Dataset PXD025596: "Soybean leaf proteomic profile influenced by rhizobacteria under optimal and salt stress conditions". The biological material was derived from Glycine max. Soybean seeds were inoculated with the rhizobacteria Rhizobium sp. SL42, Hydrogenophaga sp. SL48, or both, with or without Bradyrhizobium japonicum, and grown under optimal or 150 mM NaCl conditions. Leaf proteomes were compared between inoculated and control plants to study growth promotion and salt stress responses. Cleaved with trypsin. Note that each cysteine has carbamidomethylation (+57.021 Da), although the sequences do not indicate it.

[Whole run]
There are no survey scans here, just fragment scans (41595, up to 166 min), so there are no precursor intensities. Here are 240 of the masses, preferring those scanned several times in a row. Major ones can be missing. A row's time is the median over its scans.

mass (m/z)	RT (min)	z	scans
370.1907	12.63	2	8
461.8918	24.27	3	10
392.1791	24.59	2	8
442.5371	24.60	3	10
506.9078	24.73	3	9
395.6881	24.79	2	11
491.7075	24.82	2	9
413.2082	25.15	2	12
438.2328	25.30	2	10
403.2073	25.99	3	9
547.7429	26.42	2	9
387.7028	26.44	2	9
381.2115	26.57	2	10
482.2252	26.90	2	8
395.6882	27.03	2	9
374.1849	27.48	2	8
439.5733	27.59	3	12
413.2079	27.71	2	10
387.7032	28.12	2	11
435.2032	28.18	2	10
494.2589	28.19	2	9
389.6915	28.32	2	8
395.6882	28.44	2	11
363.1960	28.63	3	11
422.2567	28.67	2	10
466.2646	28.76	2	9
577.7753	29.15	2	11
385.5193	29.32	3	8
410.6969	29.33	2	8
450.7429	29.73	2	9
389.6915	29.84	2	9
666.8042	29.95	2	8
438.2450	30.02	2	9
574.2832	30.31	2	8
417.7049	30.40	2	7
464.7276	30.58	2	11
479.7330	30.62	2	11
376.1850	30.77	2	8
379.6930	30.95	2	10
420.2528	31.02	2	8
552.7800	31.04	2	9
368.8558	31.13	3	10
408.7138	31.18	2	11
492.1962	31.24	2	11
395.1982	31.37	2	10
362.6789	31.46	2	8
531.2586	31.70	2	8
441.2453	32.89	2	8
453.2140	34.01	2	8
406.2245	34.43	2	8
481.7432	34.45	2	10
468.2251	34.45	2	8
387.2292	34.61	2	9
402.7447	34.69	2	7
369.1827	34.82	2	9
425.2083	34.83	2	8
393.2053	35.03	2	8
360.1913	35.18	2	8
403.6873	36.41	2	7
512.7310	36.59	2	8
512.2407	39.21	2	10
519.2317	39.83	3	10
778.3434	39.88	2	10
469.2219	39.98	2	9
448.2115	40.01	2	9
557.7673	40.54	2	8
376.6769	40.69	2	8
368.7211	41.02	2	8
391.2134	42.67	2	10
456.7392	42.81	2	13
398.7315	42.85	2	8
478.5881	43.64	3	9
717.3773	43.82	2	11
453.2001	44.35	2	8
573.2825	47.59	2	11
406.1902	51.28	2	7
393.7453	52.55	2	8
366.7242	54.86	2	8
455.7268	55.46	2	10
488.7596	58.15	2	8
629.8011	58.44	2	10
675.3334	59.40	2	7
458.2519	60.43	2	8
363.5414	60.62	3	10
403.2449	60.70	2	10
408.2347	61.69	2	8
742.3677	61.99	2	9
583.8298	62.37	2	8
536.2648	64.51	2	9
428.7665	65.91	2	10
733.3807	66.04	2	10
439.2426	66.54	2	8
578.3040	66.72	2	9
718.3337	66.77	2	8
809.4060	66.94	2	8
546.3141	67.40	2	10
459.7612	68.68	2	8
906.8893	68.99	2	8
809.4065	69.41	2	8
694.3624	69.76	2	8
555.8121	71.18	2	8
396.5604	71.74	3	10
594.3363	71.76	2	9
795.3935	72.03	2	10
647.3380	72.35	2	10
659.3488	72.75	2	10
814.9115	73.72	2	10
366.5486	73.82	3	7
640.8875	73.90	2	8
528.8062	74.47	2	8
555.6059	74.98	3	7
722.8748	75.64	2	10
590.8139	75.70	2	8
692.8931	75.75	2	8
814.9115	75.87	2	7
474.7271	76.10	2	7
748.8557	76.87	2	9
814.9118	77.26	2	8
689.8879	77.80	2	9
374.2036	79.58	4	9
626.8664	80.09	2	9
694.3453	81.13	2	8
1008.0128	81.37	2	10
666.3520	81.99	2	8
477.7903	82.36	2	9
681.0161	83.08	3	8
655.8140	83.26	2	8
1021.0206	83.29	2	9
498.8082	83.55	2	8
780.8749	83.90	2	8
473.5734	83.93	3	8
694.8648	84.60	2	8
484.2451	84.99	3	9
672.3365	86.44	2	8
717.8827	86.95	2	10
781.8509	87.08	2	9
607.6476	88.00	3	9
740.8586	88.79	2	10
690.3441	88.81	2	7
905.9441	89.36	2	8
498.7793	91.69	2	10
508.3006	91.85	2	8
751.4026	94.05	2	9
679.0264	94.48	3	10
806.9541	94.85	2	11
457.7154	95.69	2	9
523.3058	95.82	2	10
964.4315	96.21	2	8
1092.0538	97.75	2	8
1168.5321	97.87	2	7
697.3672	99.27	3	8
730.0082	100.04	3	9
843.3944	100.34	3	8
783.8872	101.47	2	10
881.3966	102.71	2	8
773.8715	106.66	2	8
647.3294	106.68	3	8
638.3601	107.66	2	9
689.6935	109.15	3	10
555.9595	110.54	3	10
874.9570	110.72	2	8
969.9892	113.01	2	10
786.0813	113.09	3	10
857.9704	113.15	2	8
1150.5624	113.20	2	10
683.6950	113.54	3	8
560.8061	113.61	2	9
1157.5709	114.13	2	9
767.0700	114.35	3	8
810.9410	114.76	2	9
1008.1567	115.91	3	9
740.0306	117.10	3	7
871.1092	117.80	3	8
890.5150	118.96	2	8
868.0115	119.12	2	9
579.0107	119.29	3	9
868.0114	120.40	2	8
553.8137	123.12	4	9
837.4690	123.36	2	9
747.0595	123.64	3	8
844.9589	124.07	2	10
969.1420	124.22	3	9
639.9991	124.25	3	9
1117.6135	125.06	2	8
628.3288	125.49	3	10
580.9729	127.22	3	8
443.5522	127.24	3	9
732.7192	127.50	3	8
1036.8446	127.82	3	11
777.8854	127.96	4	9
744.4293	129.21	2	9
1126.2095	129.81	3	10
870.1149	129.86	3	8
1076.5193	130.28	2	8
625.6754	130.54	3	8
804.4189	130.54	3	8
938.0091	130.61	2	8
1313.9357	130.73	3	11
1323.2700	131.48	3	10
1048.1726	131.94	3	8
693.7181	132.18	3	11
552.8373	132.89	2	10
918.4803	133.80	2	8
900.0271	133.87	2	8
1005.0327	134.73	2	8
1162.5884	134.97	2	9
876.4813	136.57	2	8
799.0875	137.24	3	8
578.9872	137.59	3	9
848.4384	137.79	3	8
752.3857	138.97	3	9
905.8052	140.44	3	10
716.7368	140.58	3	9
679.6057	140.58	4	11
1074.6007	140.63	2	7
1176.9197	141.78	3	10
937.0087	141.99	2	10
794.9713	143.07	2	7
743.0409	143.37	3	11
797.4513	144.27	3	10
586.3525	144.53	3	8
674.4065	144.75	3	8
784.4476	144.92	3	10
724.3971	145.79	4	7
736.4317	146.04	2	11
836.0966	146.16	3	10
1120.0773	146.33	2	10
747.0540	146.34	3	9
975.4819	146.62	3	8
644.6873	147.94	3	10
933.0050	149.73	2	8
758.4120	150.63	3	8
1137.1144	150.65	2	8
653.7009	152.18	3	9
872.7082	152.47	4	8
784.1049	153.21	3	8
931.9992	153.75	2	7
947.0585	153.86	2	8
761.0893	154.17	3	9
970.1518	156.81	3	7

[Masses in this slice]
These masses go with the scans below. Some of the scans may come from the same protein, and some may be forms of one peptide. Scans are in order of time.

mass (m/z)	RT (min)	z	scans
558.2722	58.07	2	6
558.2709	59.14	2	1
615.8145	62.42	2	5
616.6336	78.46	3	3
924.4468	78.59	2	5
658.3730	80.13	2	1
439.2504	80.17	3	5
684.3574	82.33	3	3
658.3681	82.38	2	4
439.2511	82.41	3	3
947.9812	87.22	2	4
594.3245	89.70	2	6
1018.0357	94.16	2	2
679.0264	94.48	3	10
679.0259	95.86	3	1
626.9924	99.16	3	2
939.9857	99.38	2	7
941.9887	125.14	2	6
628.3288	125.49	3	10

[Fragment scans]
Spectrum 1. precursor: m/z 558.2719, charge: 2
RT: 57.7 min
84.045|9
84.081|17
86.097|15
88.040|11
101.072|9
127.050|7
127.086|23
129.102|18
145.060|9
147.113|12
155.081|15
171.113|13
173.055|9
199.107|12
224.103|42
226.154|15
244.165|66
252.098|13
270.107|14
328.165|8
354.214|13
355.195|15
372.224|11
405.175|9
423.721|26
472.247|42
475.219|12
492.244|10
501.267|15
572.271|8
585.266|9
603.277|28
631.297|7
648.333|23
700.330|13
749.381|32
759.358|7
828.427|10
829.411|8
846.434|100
What each peak is: y(1) +K = 147.113; y(2) +P = 244.165; y(3) +Q = 372.224; y(4) +E = 501.267; y(5) +F = 648.333; y(6) +T = 749.381; y(7) +P = 846.434; y(7)++ = 423.721; y(8)++ +P = 472.247; b(2) +DG = 173.055; b(3) +P = 270.107; y(1)-H2O = 129.102; y(2)-H2O = 226.154; y(3)-H2O = 354.214; y(3)-NH3 = 355.195; y(7)-H2O = 828.427; y(7)-NH3 = 829.411; y(9)-NH3++ = 492.244; b(3)-H2O = 252.098; a(1) = 88.040; a(2) = 145.060; GP-CO internal = 127.086; GP internal = 155.081; PT-CO internal = 171.113; PT internal = 199.107; FEQ internal = 405.175; PTFE internal = 475.219; PPTFE internal = 572.271; PTFEQ internal = 603.277; PPTFEQ internal = 700.330; Imm-E-H2O = 84.045; Imm-K-NH3 = 84.081; Imm-Q = 101.072
Rank 1: DGPPTFEQPK (very high, 99%)

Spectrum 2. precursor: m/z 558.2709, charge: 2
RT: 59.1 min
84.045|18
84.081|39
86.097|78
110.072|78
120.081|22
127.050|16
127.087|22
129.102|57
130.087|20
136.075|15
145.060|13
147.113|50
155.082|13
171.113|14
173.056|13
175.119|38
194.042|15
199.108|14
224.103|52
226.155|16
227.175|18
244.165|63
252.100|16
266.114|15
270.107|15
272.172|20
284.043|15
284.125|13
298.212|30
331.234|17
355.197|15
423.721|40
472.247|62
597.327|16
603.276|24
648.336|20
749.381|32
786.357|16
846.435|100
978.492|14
The same precursor as scan 1. Recurring here: that scan's b(3), y(1), y(2), y(5), y(6), y(7), y(7)++ and y(8)++.
What each peak is: y(1) +K = 147.113; y(2) +P = 244.165; y(5) +FEQ = 648.336; y(6) +T = 749.381; y(7) +P = 846.435; y(7)++ = 423.721; y(8)++ +P = 472.247; b(2) +DG = 173.056; b(3) +P = 270.107; y(1)-H2O = 129.102; y(1)-NH3 = 130.087; y(2)-H2O = 226.155; y(3)-NH3 = 355.197; b(3)-H2O = 252.100; a(2) = 145.060; GP-CO internal = 127.087; GP internal = 155.082; PT-CO internal = 171.113; PT internal = 199.108; PTFEQ internal = 603.276; Imm-E-H2O = 84.045; Imm-K-NH3 = 84.081; Imm-F = 120.081
Rank 1: DGPPTFEQPK (very high, 99%)

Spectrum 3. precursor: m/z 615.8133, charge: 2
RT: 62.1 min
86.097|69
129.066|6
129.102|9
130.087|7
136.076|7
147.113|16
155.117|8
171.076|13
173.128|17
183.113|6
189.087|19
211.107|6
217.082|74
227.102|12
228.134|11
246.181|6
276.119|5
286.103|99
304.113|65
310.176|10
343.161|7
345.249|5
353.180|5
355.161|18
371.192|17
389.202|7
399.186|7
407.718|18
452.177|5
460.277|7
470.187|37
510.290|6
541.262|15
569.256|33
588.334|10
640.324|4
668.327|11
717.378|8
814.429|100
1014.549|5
What each peak is: y(1) +K = 147.113; y(2) +V = 246.181; y(3) +V = 345.249; y(4) +D = 460.277; y(5) +Q = 588.334; y(6) +E = 717.378; y(7) +P = 814.429; y(7)++ = 407.718; y(9) +SI = 1014.549; b(2) +TD = 217.082; b(3) +S = 304.113; y(1)-H2O = 129.102; y(1)-NH3 = 130.087; b(3)-H2O = 286.103; b(4)-H2O = 399.186; a(2) = 189.087; a(3) = 276.119; PE internal = 227.102; QDV internal = 343.161; PEQ internal = 355.161; PEQD internal = 470.187; PEQDV internal = 569.256; PEQDVV internal = 668.327; Imm-L/I = 86.097
Rank 1: TDSIPEQDVVK (very high, 99%)

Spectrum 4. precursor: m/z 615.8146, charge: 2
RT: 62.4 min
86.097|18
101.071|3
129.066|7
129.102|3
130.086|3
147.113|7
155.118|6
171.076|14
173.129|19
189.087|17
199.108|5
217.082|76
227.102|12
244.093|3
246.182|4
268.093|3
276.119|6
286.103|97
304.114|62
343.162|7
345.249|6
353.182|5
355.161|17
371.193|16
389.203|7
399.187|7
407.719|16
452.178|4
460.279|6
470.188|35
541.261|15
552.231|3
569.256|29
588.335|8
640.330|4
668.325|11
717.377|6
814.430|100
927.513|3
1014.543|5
Same precursor as scan 3 and at about the same time. Recurring here: that scan's y(2), y(3), y(4), y(5), y(6), y(7), y(7)++ and y(9).
What each peak is: y(1) +K = 147.113; y(2) +V = 246.182; y(3) +V = 345.249; y(4) +D = 460.279; y(5) +Q = 588.335; y(6) +E = 717.377; y(7) +P = 814.430; y(7)++ = 407.719; y(8) +I = 927.513; y(9) +S = 1014.543; b(2) +TD = 217.082; b(3) +S = 304.114; y(1)-H2O = 129.102; y(1)-NH3 = 130.086; b(3)-H2O = 286.103; b(4)-H2O = 399.187; a(2) = 189.087; a(3) = 276.119; PE-CO internal = 199.108; PE internal = 227.102; QD internal = 244.093; QDV internal = 343.162; PEQ internal = 355.161; PEQD internal = 470.188; PEQDV internal = 569.256; PEQDVV internal = 668.325; Imm-L/I = 86.097; Imm-Q = 101.071
Rank 1: TDSIPEQDVVK (very high, 99%)

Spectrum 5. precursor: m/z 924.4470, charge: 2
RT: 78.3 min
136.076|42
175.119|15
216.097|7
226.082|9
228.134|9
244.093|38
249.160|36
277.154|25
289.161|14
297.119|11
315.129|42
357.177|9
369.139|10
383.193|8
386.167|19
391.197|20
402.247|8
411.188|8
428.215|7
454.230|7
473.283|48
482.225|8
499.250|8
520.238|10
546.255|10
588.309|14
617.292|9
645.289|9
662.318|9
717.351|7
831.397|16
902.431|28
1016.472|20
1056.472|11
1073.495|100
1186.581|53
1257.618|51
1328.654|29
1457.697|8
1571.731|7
What each peak is: y(1) +R = 175.119; y(2) +N = 289.161; y(3) +I = 402.247; y(4) +A = 473.283; y(5) +D = 588.309; y(6) +E = 717.351; y(7) +N = 831.397; y(8) +A = 902.431; y(9) +N = 1016.472; y(10) +G = 1073.495; y(11) +L = 1186.581; y(12) +A = 1257.618; y(13) +A = 1328.654; y(14) +E = 1457.697; y(15) +N = 1571.731; b(2) +YL = 277.154; b(3) +N = 391.197; b(4) +E = 520.238; b(6) +AA = 662.318; y(10)-NH3 = 1056.472; b(6)-NH3 = 645.289; a(2) = 249.160; NE-CO internal = 216.097; NE-H2O internal = 226.082; LN internal = 228.134; NE internal = 244.093; NEA-H2O internal = 297.119; NEA internal = 315.129; LNE internal = 357.177; NEAA internal = 386.167; LNEA internal = 428.215; Imm-Y = 136.076
Rank 1: YLNEAALGNANEDAINR (very high, 99%)

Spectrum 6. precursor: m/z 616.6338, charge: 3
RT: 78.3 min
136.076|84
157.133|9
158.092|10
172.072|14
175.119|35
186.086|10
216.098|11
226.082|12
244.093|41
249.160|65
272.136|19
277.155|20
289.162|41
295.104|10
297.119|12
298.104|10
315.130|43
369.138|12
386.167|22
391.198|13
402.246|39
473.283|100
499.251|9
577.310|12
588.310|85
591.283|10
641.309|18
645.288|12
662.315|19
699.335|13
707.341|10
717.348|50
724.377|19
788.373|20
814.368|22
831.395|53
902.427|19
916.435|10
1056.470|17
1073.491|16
Same neutral mass as scan 5, at another charge and at about the same time. The peaks in common include that scan's y(2), y(3), y(4), y(5), y(6), y(7), y(8) and y(10).
What each peak is: y(1) +R = 175.119; y(2) +N = 289.162; y(3) +I = 402.246; y(4) +A = 473.283; y(5) +D = 588.310; y(6) +E = 717.348; y(7) +N = 831.395; y(8) +A = 902.427; y(10) +GN = 1073.491; b(2) +YL = 277.155; b(3) +N = 391.198; b(5) +EA = 591.283; b(6) +A = 662.315; y(1)-NH3 = 158.092; y(2)-NH3 = 272.136; y(6)-H2O = 699.335; y(7)-NH3 = 814.368; y(10)-NH3 = 1056.470; b(6)-NH3 = 645.288; a(2) = 249.160; GN internal = 172.072; NA internal = 186.086; NE-CO internal = 216.098; NE-H2O internal = 226.082; NE internal = 244.093; NEA-H2O internal = 297.119; NEA internal = 315.130; NEAA internal = 386.167; Imm-Y = 136.076
Rank 1: YLNEAALGNANEDAINR (very high, 99%)

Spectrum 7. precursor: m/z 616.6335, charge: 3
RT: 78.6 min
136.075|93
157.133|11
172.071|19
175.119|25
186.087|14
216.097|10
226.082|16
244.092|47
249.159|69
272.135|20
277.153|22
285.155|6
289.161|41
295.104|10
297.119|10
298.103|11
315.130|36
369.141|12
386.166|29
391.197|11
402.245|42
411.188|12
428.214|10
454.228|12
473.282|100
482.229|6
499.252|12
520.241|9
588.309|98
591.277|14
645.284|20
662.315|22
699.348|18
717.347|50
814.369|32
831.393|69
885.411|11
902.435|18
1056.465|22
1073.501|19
Same neutral mass as scan 5, in a different charge state and at about the same time. Shared peaks include that scan's y(2), y(3), y(4), y(5), y(6), y(7), y(8) and y(10).
What each peak is: y(1) +R = 175.119; y(2) +N = 289.161; y(3) +I = 402.245; y(4) +A = 473.282; y(5) +D = 588.309; y(6) +E = 717.347; y(7) +N = 831.393; y(8) +A = 902.435; y(10) +GN = 1073.501; b(2) +YL = 277.153; b(3) +N = 391.197; b(4) +E = 520.241; b(5) +A = 591.277; b(6) +A = 662.315; y(2)-NH3 = 272.135; y(6)-H2O = 699.348; y(7)-NH3 = 814.369; y(8)-NH3 = 885.411; y(10)-NH3 = 1056.465; b(6)-NH3 = 645.284; a(2) = 249.159; GN internal = 172.071; NA internal = 186.087; NE-CO internal = 216.097; NE-H2O internal = 226.082; NE internal = 244.092; LGN internal = 285.155; NEA-H2O internal = 297.119; NEA internal = 315.130; NEAA internal = 386.166; LNEA internal = 428.214; Imm-Y = 136.075
Rank 1: YLNEAALGNANEDAINR (very high, 99%)

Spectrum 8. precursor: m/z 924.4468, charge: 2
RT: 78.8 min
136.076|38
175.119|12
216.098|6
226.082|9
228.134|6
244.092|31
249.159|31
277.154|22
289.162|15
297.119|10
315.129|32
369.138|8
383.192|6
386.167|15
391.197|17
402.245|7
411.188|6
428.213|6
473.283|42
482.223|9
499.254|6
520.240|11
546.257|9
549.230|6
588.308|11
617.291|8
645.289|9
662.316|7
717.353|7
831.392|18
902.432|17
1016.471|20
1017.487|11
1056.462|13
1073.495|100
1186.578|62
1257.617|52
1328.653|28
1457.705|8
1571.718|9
Same neutral mass as scan 7, at another charge and at about the same time. Recurring here: scan 7's y(2), y(3), y(4), y(5), y(6), y(7), y(8) and y(10).
What each peak is: y(1) +R = 175.119; y(2) +N = 289.162; y(3) +I = 402.245; y(4) +A = 473.283; y(5) +D = 588.308; y(6) +E = 717.353; y(7) +N = 831.392; y(8) +A = 902.432; y(9) +N = 1016.471; y(10) +G = 1073.495; y(11) +L = 1186.578; y(12) +A = 1257.617; y(13) +A = 1328.653; y(14) +E = 1457.705; b(2) +YL = 277.154; b(3) +N = 391.197; b(4) +E = 520.240; b(6) +AA = 662.316; b(10) = 1017.487; y(10)-NH3 = 1056.462; b(6)-NH3 = 645.289; a(2) = 249.159; NE-CO internal = 216.098; NE-H2O internal = 226.082; LN internal = 228.134; NE internal = 244.092; NEA-H2O internal = 297.119; NEA internal = 315.129; NEAA internal = 386.167; LNEA internal = 428.213; Imm-Y = 136.076
Rank 1: YLNEAALGNANEDAINR (very high, 99%)

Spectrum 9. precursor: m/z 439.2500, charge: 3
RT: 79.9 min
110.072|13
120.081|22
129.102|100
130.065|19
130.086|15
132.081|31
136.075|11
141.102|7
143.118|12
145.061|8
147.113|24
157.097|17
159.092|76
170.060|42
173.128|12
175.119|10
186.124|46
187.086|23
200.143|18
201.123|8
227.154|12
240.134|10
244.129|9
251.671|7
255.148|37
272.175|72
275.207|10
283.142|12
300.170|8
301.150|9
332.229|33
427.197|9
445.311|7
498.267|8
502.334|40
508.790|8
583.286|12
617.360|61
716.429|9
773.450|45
What each peak is: y(1) +K = 147.113; y(2) +K = 275.207; y(3) +G = 332.229; y(4) +I = 445.311; y(5) +G = 502.334; y(5)++ = 251.671; y(6) +D = 617.360; y(7) +V = 716.429; y(8) +G = 773.450; y(11)++ +SGV = 508.790; b(2) +WI = 300.170; y(1)-H2O = 129.102; y(1)-NH3 = 130.086; a(2) = 272.175; SG internal = 145.061; GV internal = 157.097; IS-CO internal = 173.128; GK internal = 186.124; IS internal = 201.123; SGV internal = 244.129; SGVG internal = 301.150; Imm-W = 159.092
Rank 1: WISGVGVDGIGKK (very high, 99%)

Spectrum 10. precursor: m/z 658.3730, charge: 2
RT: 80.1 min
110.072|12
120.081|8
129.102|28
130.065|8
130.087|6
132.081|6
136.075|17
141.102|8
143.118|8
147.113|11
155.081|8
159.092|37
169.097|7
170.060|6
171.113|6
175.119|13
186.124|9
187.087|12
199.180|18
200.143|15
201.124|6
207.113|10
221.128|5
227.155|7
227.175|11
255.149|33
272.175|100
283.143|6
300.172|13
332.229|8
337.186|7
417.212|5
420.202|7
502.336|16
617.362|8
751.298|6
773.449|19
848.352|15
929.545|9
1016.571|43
Same neutral mass as scan 9, at another charge and at about the same time. Recurring here: that scan's b(2), y(1), y(3), y(5), y(6) and y(8).
What each peak is: y(1) +K = 147.113; y(3) +GK = 332.229; y(5) +GI = 502.336; y(6) +D = 617.362; y(8) +GV = 773.449; y(10) +GV = 929.545; y(11) +S = 1016.571; b(2) +WI = 300.172; y(1)-H2O = 129.102; y(1)-NH3 = 130.087; a(2) = 272.175; GI-CO internal = 143.118; GI internal = 171.113; GK internal = 186.124; IS internal = 201.124; Imm-W = 159.092
Rank 1: WISGVGVDGIGKK (very high, 99%)

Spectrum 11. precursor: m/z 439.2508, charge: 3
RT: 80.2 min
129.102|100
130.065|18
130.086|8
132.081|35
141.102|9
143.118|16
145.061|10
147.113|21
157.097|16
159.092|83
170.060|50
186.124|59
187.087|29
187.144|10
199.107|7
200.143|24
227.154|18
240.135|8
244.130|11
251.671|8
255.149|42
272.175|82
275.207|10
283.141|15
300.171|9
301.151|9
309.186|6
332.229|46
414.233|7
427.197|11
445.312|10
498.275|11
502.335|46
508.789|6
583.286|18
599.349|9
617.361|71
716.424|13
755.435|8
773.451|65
Same neutral mass as scan 10, in a different charge state and at about the same time. Shared peaks include that scan's b(2), y(1), y(3), y(5), y(6) and y(8).
What each peak is: y(1) +K = 147.113; y(2) +K = 275.207; y(3) +G = 332.229; y(4) +I = 445.312; y(5) +G = 502.335; y(5)++ = 251.671; y(6) +D = 617.361; y(6)++ = 309.186; y(7) +V = 716.424; y(8) +G = 773.451; y(11)++ +SGV = 508.789; b(2) +WI = 300.171; y(1)-H2O = 129.102; y(1)-NH3 = 130.086; y(6)-H2O = 599.349; y(8)-H2O = 755.435; a(2) = 272.175; SG internal = 145.061; GV internal = 157.097; GK internal = 186.124; SGV internal = 244.130; SGVG internal = 301.151; Imm-W = 159.092
Rank 1: WISGVGVDGIGKK (very high, 99%)

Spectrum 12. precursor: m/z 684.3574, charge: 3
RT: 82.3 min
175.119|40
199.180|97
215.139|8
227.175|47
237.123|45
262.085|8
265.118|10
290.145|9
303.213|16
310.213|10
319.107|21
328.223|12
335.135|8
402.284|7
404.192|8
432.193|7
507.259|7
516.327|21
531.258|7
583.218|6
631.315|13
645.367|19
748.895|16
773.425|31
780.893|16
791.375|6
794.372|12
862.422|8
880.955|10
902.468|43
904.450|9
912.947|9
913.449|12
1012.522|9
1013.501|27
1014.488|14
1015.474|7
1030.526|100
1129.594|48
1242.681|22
What each peak is: y(1) +R = 175.119; y(2) +K = 303.213; y(3) +V = 402.284; y(4) +N = 516.327; y(5) +E = 645.367; y(6) +Q = 773.425; y(7) +E = 902.468; y(8) +Q = 1030.526; y(9) +V = 1129.594; y(10) +L = 1242.681; y(13)++ +GNM(ox) = 780.893; y(14)++ +Y = 862.422; y(15)++ +T = 912.947; b(2) +LL = 227.175; b(3) +T = 328.223; y(8)-H2O = 1012.522; y(8)-NH3 = 1013.501; y(13)-CH4SO++ = 748.895; y(15)-CH4SO++ = 880.955; b(3)-H2O = 310.213; b(7)-H2O = 791.375; b(8)-H2O = 904.450; a(2) = 199.180; LT internal = 215.139; TY-CO internal = 237.123; NM(ox) internal = 262.085; TY internal = 265.118; GNM(ox) internal = 319.107; YGN internal = 335.135; GNM(ox)L internal = 432.193; y(15)++ M+1 = 913.449
Rank 1: LLTYGNM(ox)LVQEQENVKR (very high, 99%)

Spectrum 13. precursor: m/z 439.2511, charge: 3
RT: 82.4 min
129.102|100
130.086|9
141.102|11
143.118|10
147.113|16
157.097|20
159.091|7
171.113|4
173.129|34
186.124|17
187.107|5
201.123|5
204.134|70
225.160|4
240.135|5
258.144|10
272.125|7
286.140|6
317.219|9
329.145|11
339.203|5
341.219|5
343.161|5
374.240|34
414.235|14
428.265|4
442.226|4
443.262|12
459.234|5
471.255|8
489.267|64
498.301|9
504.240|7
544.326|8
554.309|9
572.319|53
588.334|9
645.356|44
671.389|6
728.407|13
What each peak is: y(1) +K = 147.113; y(2) +G = 204.134; y(3) +I = 317.219; y(4) +G = 374.240; y(5) +D = 489.267; y(6) +V = 588.334; y(7) +G = 645.356; b(3) +KWI = 428.265; b(5) +SG = 572.319; b(6) +V = 671.389; b(7) +G = 728.407; y(1)-H2O = 129.102; y(1)-NH3 = 130.086; y(2)-H2O = 186.124; y(2)-NH3 = 187.107; y(5)-H2O = 471.255; b(5)-H2O = 554.309; a(5) = 544.326; GI-CO internal = 143.118; GV internal = 157.097; GI internal = 171.113; IS-CO internal = 173.129; IS internal = 201.123; ISG-H2O internal = 240.135; ISG internal = 258.144; GVD internal = 272.125; DGI internal = 286.140; GVDG internal = 329.145; DGIG internal = 343.161; Imm-W = 159.091
Rank 1: KWISGVGVDGIGK (very high, 99%)

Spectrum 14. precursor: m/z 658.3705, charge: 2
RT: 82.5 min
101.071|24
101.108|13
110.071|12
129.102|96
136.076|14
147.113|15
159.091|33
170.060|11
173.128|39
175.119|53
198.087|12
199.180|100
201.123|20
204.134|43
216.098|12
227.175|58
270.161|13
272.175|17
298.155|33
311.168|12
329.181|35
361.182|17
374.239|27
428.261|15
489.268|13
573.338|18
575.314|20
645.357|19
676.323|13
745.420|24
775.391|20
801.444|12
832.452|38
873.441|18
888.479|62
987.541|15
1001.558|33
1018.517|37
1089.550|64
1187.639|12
The same neutral mass as scan 13, in a different charge state and at about the same time. Recurring here: that scan's b(3), y(1), y(2), y(4), y(5) and y(7).
What each peak is: y(1) +K = 147.113; y(2) +G = 204.134; y(4) +GI = 374.239; y(5) +D = 489.268; y(7) +GV = 645.357; y(9) +GV = 801.444; y(10) +S = 888.479; y(11) +I = 1001.558; y(12) +W = 1187.639; b(3) +KWI = 428.261; y(1)-H2O = 129.102; b(2)-NH3 = 298.155; a(1) = 101.108; Imm-W = 159.091
Rank 1: KWISGVGVDGIGK (very high, 99%)
Probable second peptide in the scan: LLAGESGITAIDR (2+, m/z 658.37): y(1) = 175.119; b(2) = 227.175; y(5) = 575.314; y(7) = 745.420; y(8) = 832.452; y(10) = 1018.517; y(11) = 1089.550

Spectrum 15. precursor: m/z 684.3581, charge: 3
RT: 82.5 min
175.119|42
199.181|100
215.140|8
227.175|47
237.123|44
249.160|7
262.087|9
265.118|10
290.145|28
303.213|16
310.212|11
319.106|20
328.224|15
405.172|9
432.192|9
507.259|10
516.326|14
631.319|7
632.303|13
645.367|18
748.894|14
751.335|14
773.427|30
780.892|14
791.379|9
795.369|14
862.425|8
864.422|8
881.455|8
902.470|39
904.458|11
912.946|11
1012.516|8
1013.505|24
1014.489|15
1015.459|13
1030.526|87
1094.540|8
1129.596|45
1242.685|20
The same precursor as scan 12 and at about the same time. Recurring here: scan 12's y(6), y(7), y(8), y(9), y(10), y(13)++, y(14)++ and y(15)++.
What each peak is: y(1) +R = 175.119; y(2) +K = 303.213; y(4) +NV = 516.326; y(5) +E = 645.367; y(6) +Q = 773.427; y(7) +E = 902.470; y(8) +Q = 1030.526; y(9) +V = 1129.596; y(10) +L = 1242.685; y(13)++ +GNM(ox) = 780.892; y(14)++ +Y = 862.425; y(15)++ +T = 912.946; b(2) +LL = 227.175; b(3) +T = 328.224; y(8)-H2O = 1012.516; y(8)-NH3 = 1013.505; y(8)-NH3++ = 507.259; y(13)-CH4SO++ = 748.894; b(3)-H2O = 310.212; b(7)-H2O = 791.379; b(8)-H2O = 904.458; a(2) = 199.181; LT internal = 215.140; TY-CO internal = 237.123; NM(ox) internal = 262.087; TY internal = 265.118; GNM(ox) internal = 319.106; GNM(ox)L internal = 432.192
Rank 1: LLTYGNM(ox)LVQEQENVKR (very high, 99%)

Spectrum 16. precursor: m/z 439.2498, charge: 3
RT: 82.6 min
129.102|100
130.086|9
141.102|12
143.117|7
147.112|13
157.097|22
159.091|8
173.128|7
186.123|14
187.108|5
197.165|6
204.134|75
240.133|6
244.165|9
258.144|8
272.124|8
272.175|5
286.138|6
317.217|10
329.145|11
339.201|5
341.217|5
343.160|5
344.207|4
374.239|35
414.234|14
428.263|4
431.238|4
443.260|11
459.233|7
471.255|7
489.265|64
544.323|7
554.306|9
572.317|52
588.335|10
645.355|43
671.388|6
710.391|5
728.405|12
Same neutral mass as scan 14, in a different charge state and at about the same time. The peaks in common include that scan's b(3), y(1), y(2), y(4), y(5) and y(7).
What each peak is: y(1) +K = 147.112; y(2) +G = 204.134; y(3) +I = 317.217; y(4) +G = 374.239; y(5) +D = 489.265; y(6) +V = 588.335; y(7) +G = 645.355; b(3) +KWI = 428.263; b(5) +SG = 572.317; b(6) +V = 671.388; b(7) +G = 728.405; y(1)-H2O = 129.102; y(1)-NH3 = 130.086; y(2)-H2O = 186.123; y(2)-NH3 = 187.108; y(5)-H2O = 471.255; b(5)-H2O = 554.306; b(7)-H2O = 710.391; a(5) = 544.323; GV internal = 157.097; ISG-H2O internal = 240.133; ISG internal = 258.144; GVD internal = 272.124; DGI internal = 286.138; GVDG internal = 329.145; DGIG internal = 343.160; Imm-W = 159.091
Rank 1: KWISGVGVDGIGK (very high, 99%)

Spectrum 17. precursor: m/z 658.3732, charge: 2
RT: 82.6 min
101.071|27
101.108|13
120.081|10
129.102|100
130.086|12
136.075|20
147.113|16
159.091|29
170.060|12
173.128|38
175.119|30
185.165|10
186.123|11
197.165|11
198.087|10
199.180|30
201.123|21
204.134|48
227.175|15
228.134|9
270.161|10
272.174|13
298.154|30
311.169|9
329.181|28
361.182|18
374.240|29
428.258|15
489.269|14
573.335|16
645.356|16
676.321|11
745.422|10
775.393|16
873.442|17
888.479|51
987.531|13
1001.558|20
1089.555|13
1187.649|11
The same neutral mass as scan 13, in a different charge state and at about the same time. Shared peaks include scan 13's y(1), y(2), y(4), y(5) and y(7).
What each peak is: y(1) +K = 147.113; y(2) +G = 204.134; y(4) +GI = 374.240; y(5) +D = 489.269; y(7) +GV = 645.356; y(10) +SGV = 888.479; y(11) +I = 1001.558; y(12) +W = 1187.649; y(1)-H2O = 129.102; y(1)-NH3 = 130.086; y(2)-H2O = 186.123; b(2)-NH3 = 298.154; a(1) = 101.108; GIG internal = 228.134; Imm-W = 159.091
Rank 1: KWISGVGVDGIGK (very high, 99%)

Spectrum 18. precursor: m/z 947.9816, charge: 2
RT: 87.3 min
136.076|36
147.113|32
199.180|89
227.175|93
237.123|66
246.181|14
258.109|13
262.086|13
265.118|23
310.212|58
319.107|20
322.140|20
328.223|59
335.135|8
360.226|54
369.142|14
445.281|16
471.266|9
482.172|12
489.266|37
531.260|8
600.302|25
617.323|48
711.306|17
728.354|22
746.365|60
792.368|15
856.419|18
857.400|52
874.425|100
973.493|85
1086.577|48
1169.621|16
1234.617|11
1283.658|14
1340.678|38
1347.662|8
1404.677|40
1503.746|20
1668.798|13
Relative to scan 12, the neutral mass is about 156.10 Da lighter. The peaks in common include scan 12's b(2) and b(3). Shifted by that mass: scan 12's y(2) to 147.113 (y(1) here), y(3) to 246.181 (y(2) here), y(4) to 360.226 (y(3) here), y(5) to 489.266 (y(4) here), y(6) to 617.323 (y(5) here).
What each peak is: y(1) +K = 147.113; y(2) +V = 246.181; y(3) +N = 360.226; y(4) +E = 489.266; y(5) +Q = 617.323; y(6) +E = 746.365; y(7) +Q = 874.425; y(8) +V = 973.493; y(9) +L = 1086.577; y(11) +NM(ox) = 1347.662; y(12) +G = 1404.677; y(14) +TY = 1668.798; b(2) +LL = 227.175; b(3) +T = 328.223; y(5)-NH3 = 600.302; y(6)-H2O = 728.354; y(7)-H2O = 856.419; y(7)-NH3 = 857.400; y(10)-CH4SO = 1169.621; y(11)-CH4SO = 1283.658; y(12)-CH4SO = 1340.678; y(13)-CH4SO = 1503.746; b(3)-H2O = 310.212; a(2) = 199.180; TY-CO internal = 237.123; QE internal = 258.109; NM(ox) internal = 262.086; TY internal = 265.118; GNM(ox) internal = 319.107; TYG internal = 322.140; YGN internal = 335.135; YGNM(ox) internal = 482.172; Imm-Y = 136.076
Rank 1: LLTYGNM(ox)LVQEQENVK (very high, 99%)

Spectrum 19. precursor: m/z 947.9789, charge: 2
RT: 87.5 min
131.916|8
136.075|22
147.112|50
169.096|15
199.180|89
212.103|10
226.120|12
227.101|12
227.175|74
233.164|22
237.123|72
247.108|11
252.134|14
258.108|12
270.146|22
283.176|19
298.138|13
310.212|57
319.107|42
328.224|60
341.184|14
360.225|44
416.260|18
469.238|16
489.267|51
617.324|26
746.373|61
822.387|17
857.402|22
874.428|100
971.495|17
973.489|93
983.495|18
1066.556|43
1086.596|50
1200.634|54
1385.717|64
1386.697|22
The same precursor as scan 18 and at about the same time. Recurring here: that scan's y(1), y(3), y(4), y(5), y(6), y(7), y(8) and y(9).
What each peak is: y(1) +K = 147.112; y(3) +NV = 360.225; y(4) +E = 489.267; y(5) +Q = 617.324; y(6) +E = 746.373; y(7) +Q = 874.428; y(8) +V = 973.489; y(9) +L = 1086.596; b(2) +LL = 227.175; b(3) +T = 328.224; y(7)-NH3 = 857.402; b(3)-H2O = 310.212; a(2) = 199.180; QE internal = 258.108; GNM(ox) internal = 319.107; Imm-Y = 136.075
Rank 1: LLTYGNM(ox)LVQEQENVK (very high, 99%)

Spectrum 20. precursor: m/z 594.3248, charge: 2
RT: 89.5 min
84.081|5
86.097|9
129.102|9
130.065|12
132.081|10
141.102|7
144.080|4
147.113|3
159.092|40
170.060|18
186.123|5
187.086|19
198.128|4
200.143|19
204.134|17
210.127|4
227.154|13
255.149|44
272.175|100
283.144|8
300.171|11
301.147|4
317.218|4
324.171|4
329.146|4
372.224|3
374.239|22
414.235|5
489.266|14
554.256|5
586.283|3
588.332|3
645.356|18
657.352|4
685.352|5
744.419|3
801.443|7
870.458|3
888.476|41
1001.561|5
Compared with scan 14, the neutral mass is about 128.09 Da lighter. Recurring here: scan 14's y(1), y(2), y(4), y(5), y(7), y(9), y(10) and y(11). Moved by the same mass: that scan's b(3) to 300.171 (b(2) here).
What each peak is: y(1) +K = 147.113; y(2) +G = 204.134; y(3) +I = 317.218; y(4) +G = 374.239; y(5) +D = 489.266; y(6) +V = 588.332; y(7) +G = 645.356; y(8) +V = 744.419; y(9) +G = 801.443; y(10) +S = 888.476; y(11) +I = 1001.561; b(2) +WI = 300.171; y(1)-H2O = 129.102; y(2)-H2O = 186.123; a(2) = 272.175; GVDG internal = 329.146; Imm-K-NH3 = 84.081; Imm-L/I = 86.097; Imm-W = 159.092
Rank 1: WISGVGVDGIGK (very high, 99%)

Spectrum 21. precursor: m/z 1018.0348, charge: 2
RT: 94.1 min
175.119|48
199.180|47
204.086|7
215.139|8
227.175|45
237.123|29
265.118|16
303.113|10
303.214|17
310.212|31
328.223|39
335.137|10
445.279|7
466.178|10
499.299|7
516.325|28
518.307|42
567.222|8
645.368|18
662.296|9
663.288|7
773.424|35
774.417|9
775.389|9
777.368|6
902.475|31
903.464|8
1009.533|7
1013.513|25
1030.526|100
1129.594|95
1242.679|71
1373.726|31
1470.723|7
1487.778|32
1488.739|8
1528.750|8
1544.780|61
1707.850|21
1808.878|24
Against scan 12, this peptide measures about 16.00 Da lighter. Recurring here: scan 12's y(2), y(4), y(5), y(6), y(7), y(8), y(9) and y(10).
What each peak is: y(1) +R = 175.119; y(2) +K = 303.214; y(4) +NV = 516.325; y(5) +E = 645.368; y(6) +Q = 773.424; y(7) +E = 902.475; y(8) +Q = 1030.526; y(9) +V = 1129.594; y(10) +L = 1242.679; y(11) +M = 1373.726; y(13) +GN = 1544.780; y(14) +Y = 1707.850; b(2) +LL = 227.175; b(3) +T = 328.223; y(4)-NH3 = 499.299; b(3)-H2O = 310.212; a(2) = 199.180; LT internal = 215.139; TY-CO internal = 237.123; TY internal = 265.118; GNM internal = 303.113; YGN internal = 335.137; YGNM internal = 466.178
Rank 1: LLTYGNMLVQEQENVKR (very high, 99%)

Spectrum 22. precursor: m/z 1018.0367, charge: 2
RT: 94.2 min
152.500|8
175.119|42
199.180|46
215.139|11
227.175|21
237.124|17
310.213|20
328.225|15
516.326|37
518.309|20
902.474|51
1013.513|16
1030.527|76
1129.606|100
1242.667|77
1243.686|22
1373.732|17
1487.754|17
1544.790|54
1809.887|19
The same precursor as scan 21 and at about the same time. The peaks in common include scan 21's y(1), y(4), y(7), y(8), y(9), y(10), y(11) and y(13).
What each peak is: y(1) +R = 175.119; y(4) +NVK = 516.326; y(7) +EQE = 902.474; y(8) +Q = 1030.527; y(9) +V = 1129.606; y(10) +L = 1242.667; y(11) +M = 1373.732; y(12) +N = 1487.754; y(13) +G = 1544.790; b(2) +LL = 227.175; b(3) +T = 328.225; y(8)-NH3 = 1013.513; b(3)-H2O = 310.213; a(2) = 199.180; LT internal = 215.139
Rank 1: LLTYGNMLVQEQENVKR (very high, 99%)

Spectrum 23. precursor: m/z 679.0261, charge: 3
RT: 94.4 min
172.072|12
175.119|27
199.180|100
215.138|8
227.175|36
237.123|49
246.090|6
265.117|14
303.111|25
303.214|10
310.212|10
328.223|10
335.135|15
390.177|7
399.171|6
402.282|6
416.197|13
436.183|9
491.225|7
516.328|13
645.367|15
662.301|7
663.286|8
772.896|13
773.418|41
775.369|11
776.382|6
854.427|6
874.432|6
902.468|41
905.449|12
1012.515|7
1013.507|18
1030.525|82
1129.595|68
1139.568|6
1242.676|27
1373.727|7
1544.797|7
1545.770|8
Same neutral mass as scan 21, at another charge and at about the same time. Shared peaks include scan 21's y(5), y(6), y(7), y(8), y(9), y(10), y(11) and y(13).
What each peak is: y(1) +R = 175.119; y(2) +K = 303.214; y(3) +V = 402.282; y(4) +N = 516.328; y(5) +E = 645.367; y(6) +Q = 773.418; y(7) +E = 902.468; y(8) +Q = 1030.525; y(9) +V = 1129.595; y(10) +L = 1242.676; y(11) +M = 1373.727; y(13) +GN = 1544.797; y(13)++ = 772.896; y(14)++ +Y = 854.427; b(2) +LL = 227.175; b(3) +T = 328.223; y(8)-H2O = 1012.515; y(8)-NH3 = 1013.507; b(3)-H2O = 310.212; a(2) = 199.180; GN internal = 172.072; LT internal = 215.138; TY-CO internal = 237.123; NM internal = 246.090; TY internal = 265.117; GNM internal = 303.111; YGN internal = 335.135; GNML internal = 416.197; TYGN internal = 436.183
Rank 1: LLTYGNMLVQEQENVKR (very high, 99%)

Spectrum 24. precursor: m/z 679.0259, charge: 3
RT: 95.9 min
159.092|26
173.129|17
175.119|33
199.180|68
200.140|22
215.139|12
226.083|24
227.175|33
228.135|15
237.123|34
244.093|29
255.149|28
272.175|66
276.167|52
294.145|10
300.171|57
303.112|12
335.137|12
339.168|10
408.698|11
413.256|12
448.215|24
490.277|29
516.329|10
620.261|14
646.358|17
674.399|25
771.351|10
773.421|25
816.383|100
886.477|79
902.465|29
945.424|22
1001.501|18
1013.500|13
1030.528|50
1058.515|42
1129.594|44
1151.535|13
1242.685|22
Same precursor as scan 23. Shared peaks include that scan's b(2), y(1), y(4), y(6), y(7), y(8), y(9) and y(10).
What each peak is: y(1) +R = 175.119; y(4) +NVK = 516.329; y(6) +QE = 773.421; y(7) +E = 902.465; y(8) +Q = 1030.528; y(9) +V = 1129.594; y(10) +L = 1242.685; b(2) +LL = 227.175; y(8)-NH3 = 1013.500; a(2) = 199.180; GNM internal = 303.112; YGN internal = 335.137
Rank 1: LLTYGNMLVQEQENVKR (very high, 99%)
Probable second peptide in the scan: WLLEPVGDGDTR (2+, m/z 679.34): y(2) = 276.167; b(2) = 300.171; b(3) = 413.256; y(4) = 448.215; y(6) = 620.261; y(8) = 816.383; y(9) = 945.424; y(10) = 1058.515

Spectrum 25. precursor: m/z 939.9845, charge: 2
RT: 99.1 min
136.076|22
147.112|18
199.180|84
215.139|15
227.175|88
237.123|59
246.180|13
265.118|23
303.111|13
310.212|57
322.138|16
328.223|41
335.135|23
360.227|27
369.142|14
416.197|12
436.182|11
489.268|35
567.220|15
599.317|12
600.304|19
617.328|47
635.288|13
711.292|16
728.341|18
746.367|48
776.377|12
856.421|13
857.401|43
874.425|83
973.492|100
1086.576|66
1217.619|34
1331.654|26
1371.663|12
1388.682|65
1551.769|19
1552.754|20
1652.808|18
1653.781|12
Against scan 19, the neutral mass is about 15.99 Da lighter. Shared peaks include scan 19's y(1), y(3), y(4), y(5), y(6), y(7), y(8) and y(9).
What each peak is: y(1) +K = 147.112; y(2) +V = 246.180; y(3) +N = 360.227; y(4) +E = 489.268; y(5) +Q = 617.328; y(6) +E = 746.367; y(7) +Q = 874.425; y(8) +V = 973.492; y(9) +L = 1086.576; y(10) +M = 1217.619; y(11) +N = 1331.654; y(12) +G = 1388.682; y(13)++ +Y = 776.377; y(14) +T = 1652.808; b(2) +LL = 227.175; b(3) +T = 328.223; y(5)-H2O = 599.317; y(5)-NH3 = 600.304; y(7)-H2O = 856.421; y(7)-NH3 = 857.401; y(12)-NH3 = 1371.663; b(3)-H2O = 310.212; a(2) = 199.180; LT internal = 215.139; TY-CO internal = 237.123; TY internal = 265.118; GNM internal = 303.111; TYG internal = 322.138; YGN internal = 335.135; GNML internal = 416.197; TYGN internal = 436.182; Imm-Y = 136.076
Rank 1: LLTYGNMLVQEQENVK (very high, 99%)

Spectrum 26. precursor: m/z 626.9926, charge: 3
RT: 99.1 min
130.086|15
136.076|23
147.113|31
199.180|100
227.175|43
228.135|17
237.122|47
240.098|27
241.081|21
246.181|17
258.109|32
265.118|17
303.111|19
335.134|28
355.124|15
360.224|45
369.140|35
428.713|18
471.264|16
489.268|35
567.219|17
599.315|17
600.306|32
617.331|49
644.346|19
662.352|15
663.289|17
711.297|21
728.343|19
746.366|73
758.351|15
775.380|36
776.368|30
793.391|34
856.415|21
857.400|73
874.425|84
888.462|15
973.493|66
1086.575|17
Same neutral mass as scan 25, at another charge and at about the same time. The peaks in common include scan 25's y(2), y(3), y(4), y(5), y(6), y(7), y(8) and y(9).
What each peak is: y(1) +K = 147.113; y(2) +V = 246.181; y(3) +N = 360.224; y(4) +E = 489.268; y(5) +Q = 617.331; y(6) +E = 746.366; y(7) +Q = 874.425; y(8) +V = 973.493; y(9) +L = 1086.575; b(2) +LL = 227.175; b(6) = 662.352; b(7) +M = 793.391; y(1)-NH3 = 130.086; y(5)-H2O = 599.315; y(7)-H2O = 856.415; y(7)-NH3 = 857.400; y(7)-H2O++ = 428.713; b(6)-H2O = 644.346; b(7)-H2O = 775.380; b(8)-H2O = 888.462; a(2) = 199.180; VQ internal = 228.135; TY-CO internal = 237.122; QE-H2O internal = 240.098; QE internal = 258.109; TY internal = 265.118; GNM internal = 303.111; YGN internal = 335.134; Imm-Y = 136.076
Rank 1: LLTYGNMLVQEQENVK (very high, 99%)

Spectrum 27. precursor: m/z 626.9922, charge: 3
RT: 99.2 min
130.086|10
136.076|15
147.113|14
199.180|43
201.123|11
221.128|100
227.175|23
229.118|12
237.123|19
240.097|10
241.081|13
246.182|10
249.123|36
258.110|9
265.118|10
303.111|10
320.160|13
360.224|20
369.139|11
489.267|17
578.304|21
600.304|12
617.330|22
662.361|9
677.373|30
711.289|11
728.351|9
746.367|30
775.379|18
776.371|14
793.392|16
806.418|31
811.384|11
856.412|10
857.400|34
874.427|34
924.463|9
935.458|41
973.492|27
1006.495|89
The same neutral mass as scan 25, in a different charge state and at about the same time. Recurring here: that scan's y(2), y(3), y(4), y(5), y(6), y(7), y(8) and y(13)++.
What each peak is: y(1) +K = 147.113; y(2) +V = 246.182; y(3) +N = 360.224; y(4) +E = 489.267; y(5) +Q = 617.330; y(6) +E = 746.367; y(7) +Q = 874.427; y(8) +V = 973.492; y(13)++ = 776.371; b(2) +LL = 227.175; b(7) = 793.392; y(1)-NH3 = 130.086; y(5)-NH3 = 600.304; y(6)-H2O = 728.351; y(7)-H2O = 856.412; y(7)-NH3 = 857.400; b(7)-H2O = 775.379; a(2) = 199.180; TY-CO internal = 237.123; QE-H2O internal = 240.097; QE internal = 258.110; TY internal = 265.118; GNM internal = 303.111; Imm-Y = 136.076
Rank 1: LLTYGNMLVQEQENVK (very high, 99%)

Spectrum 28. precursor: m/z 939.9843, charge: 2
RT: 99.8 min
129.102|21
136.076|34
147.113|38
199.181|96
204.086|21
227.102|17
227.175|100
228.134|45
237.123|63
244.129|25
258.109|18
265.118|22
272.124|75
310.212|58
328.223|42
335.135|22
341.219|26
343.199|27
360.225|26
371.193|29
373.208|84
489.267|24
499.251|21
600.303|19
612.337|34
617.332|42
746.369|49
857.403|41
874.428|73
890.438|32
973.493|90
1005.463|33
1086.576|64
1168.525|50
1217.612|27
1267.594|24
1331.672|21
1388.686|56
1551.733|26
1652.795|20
Same precursor as scan 25. The peaks in common include scan 25's y(6), y(7), y(8), y(9), y(10), y(11), y(12) and y(14).
What each peak is: y(1) +K = 147.113; y(3) +NV = 360.225; y(4) +E = 489.267; y(6) +EQ = 746.369; y(7) +Q = 874.428; y(8) +V = 973.493; y(9) +L = 1086.576; y(10) +M = 1217.612; y(11) +N = 1331.672; y(12) +G = 1388.686; y(14) +TY = 1652.795; b(2) +LL = 227.175; b(3) +T = 328.223; y(1)-H2O = 129.102; y(3)-NH3 = 343.199; y(5)-NH3 = 600.303; y(7)-NH3 = 857.403; b(3)-H2O = 310.212; a(2) = 199.181; VQ internal = 228.134; TY-CO internal = 237.123; QE internal = 258.109; TY internal = 265.118; YGN internal = 335.135; LVQ internal = 341.219; Imm-Y = 136.076
Rank 1: LLTYGNMLVQEQENVK (very high, 99%)

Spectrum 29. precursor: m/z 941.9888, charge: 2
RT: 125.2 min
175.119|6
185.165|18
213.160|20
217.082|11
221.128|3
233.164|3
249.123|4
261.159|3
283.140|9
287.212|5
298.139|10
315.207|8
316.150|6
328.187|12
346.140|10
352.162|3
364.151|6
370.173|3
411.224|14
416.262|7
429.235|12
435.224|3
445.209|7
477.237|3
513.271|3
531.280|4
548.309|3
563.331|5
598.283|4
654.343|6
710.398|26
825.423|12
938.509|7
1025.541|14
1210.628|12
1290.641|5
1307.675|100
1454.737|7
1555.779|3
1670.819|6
What each peak is: y(1) +R = 175.119; y(4) +GAL = 416.262; y(5) +F = 563.331; y(6) +F = 710.398; y(7) +D = 825.423; y(8) +I = 938.509; y(9) +S = 1025.541; y(9)++ = 513.271; y(11) +GQ = 1210.628; y(12) +P = 1307.675; y(12)++ = 654.343; y(13) +F = 1454.737; y(14) +T = 1555.779; y(15) +D = 1670.819; b(2) +LV = 213.160; b(3) +D = 328.187; b(4) +T = 429.235; y(12)-NH3 = 1290.641; b(4)-H2O = 411.224; a(2) = 185.165; DT internal = 217.082; TF-CO internal = 221.128; TF internal = 249.123; PGQ internal = 283.140; VDT-H2O internal = 298.139; VDT internal = 316.150; DTF-H2O internal = 346.140; DTF internal = 364.151; PGQS internal = 370.173; PGQSID internal = 598.283
Rank 1: LVDTFPGQSIDFFGALR (low, 50%) or IVDTFPGQSIDFFGALR (low, 50%)
Mass alone cannot separate the I and L versions.

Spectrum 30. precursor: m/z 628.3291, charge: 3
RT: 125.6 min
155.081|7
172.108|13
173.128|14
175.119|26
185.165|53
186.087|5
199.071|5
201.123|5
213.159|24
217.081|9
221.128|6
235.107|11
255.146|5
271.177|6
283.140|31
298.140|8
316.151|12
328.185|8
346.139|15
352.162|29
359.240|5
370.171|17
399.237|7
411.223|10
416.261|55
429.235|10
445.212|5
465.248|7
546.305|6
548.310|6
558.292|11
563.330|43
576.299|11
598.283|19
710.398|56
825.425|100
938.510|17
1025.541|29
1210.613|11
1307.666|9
What each peak is: y(1) +R = 175.119; y(3) +AL = 359.240; y(4) +G = 416.261; y(5) +F = 563.330; y(6) +F = 710.398; y(7) +D = 825.425; y(8) +I = 938.510; y(9) +S = 1025.541; y(11) +GQ = 1210.613; y(12) +P = 1307.666; b(2) +LV = 213.159; b(3) +D = 328.185; b(4) +T = 429.235; b(5) +F = 576.299; y(2)-NH3 = 271.177; y(4)-NH3 = 399.237; y(5)-NH3 = 546.305; b(4)-H2O = 411.223; b(5)-H2O = 558.292; a(2) = 185.165; a(5) = 548.310; PG internal = 155.081; SI-CO internal = 173.128; GQ internal = 186.087; DT-H2O internal = 199.071; SI internal = 201.123; DT internal = 217.081; PGQ internal = 283.140; VDT-H2O internal = 298.140; VDT internal = 316.151; PGQS internal = 370.171; PGQSID internal = 598.283
Rank 1: LVDTFPGQSIDFFGALR (low, 50%) or IVDTFPGQSIDFFGALR (low, 50%)
Mass alone cannot separate the I and L versions.

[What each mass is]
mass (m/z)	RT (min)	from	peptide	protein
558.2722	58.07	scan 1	DGPPTFEQPK	RCA11
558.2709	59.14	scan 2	DGPPTFEQPK	RCA11
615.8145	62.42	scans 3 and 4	TDSIPEQDVVK	RCA11
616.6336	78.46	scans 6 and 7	YLNEAALGNANEDAINR	RCA11
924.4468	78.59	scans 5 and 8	YLNEAALGNANEDAINR	RCA11
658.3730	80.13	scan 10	WISGVGVDGIGKK	RCA11
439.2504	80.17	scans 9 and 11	WISGVGVDGIGKK	RCA11
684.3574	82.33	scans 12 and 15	LLTYGNM(ox)LVQEQENVKR	RCA11
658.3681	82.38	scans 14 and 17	KWISGVGVDGIGK	RCA11
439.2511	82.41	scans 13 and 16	KWISGVGVDGIGK	RCA11
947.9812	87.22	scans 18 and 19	LLTYGNM(ox)LVQEQENVK	RCA11
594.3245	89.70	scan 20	WISGVGVDGIGK	RCA11
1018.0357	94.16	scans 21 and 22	LLTYGNMLVQEQENVKR	RCA11
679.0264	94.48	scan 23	LLTYGNMLVQEQENVKR	RCA11
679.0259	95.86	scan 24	LLTYGNMLVQEQENVKR	RCA11
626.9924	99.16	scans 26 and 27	LLTYGNMLVQEQENVK	RCA11
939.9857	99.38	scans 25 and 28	LLTYGNMLVQEQENVK	RCA11
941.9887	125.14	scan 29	LVDTFPGQSIDFFGALR (I or L uncertain)	RCA11
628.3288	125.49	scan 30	LVDTFPGQSIDFFGALR (I or L uncertain)	RCA11

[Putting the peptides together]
- Scans 1, 2, 3, 4, 5, 6, 7, 8, 9, 10, 11, 12, 13, 14, 15, 16, 17, 18, 19, 20, 21, 22, 23, 24, 25, 26, 27, 28, 29 and 30: 9 peptides of Ribulose bisphosphate carboxylase/oxygenase activase, chloroplastic (RCA11, D4N5G3). These scans cover residues 327-354, 364-377, 383-392, 398-414 and 421-437 of its 443 residues.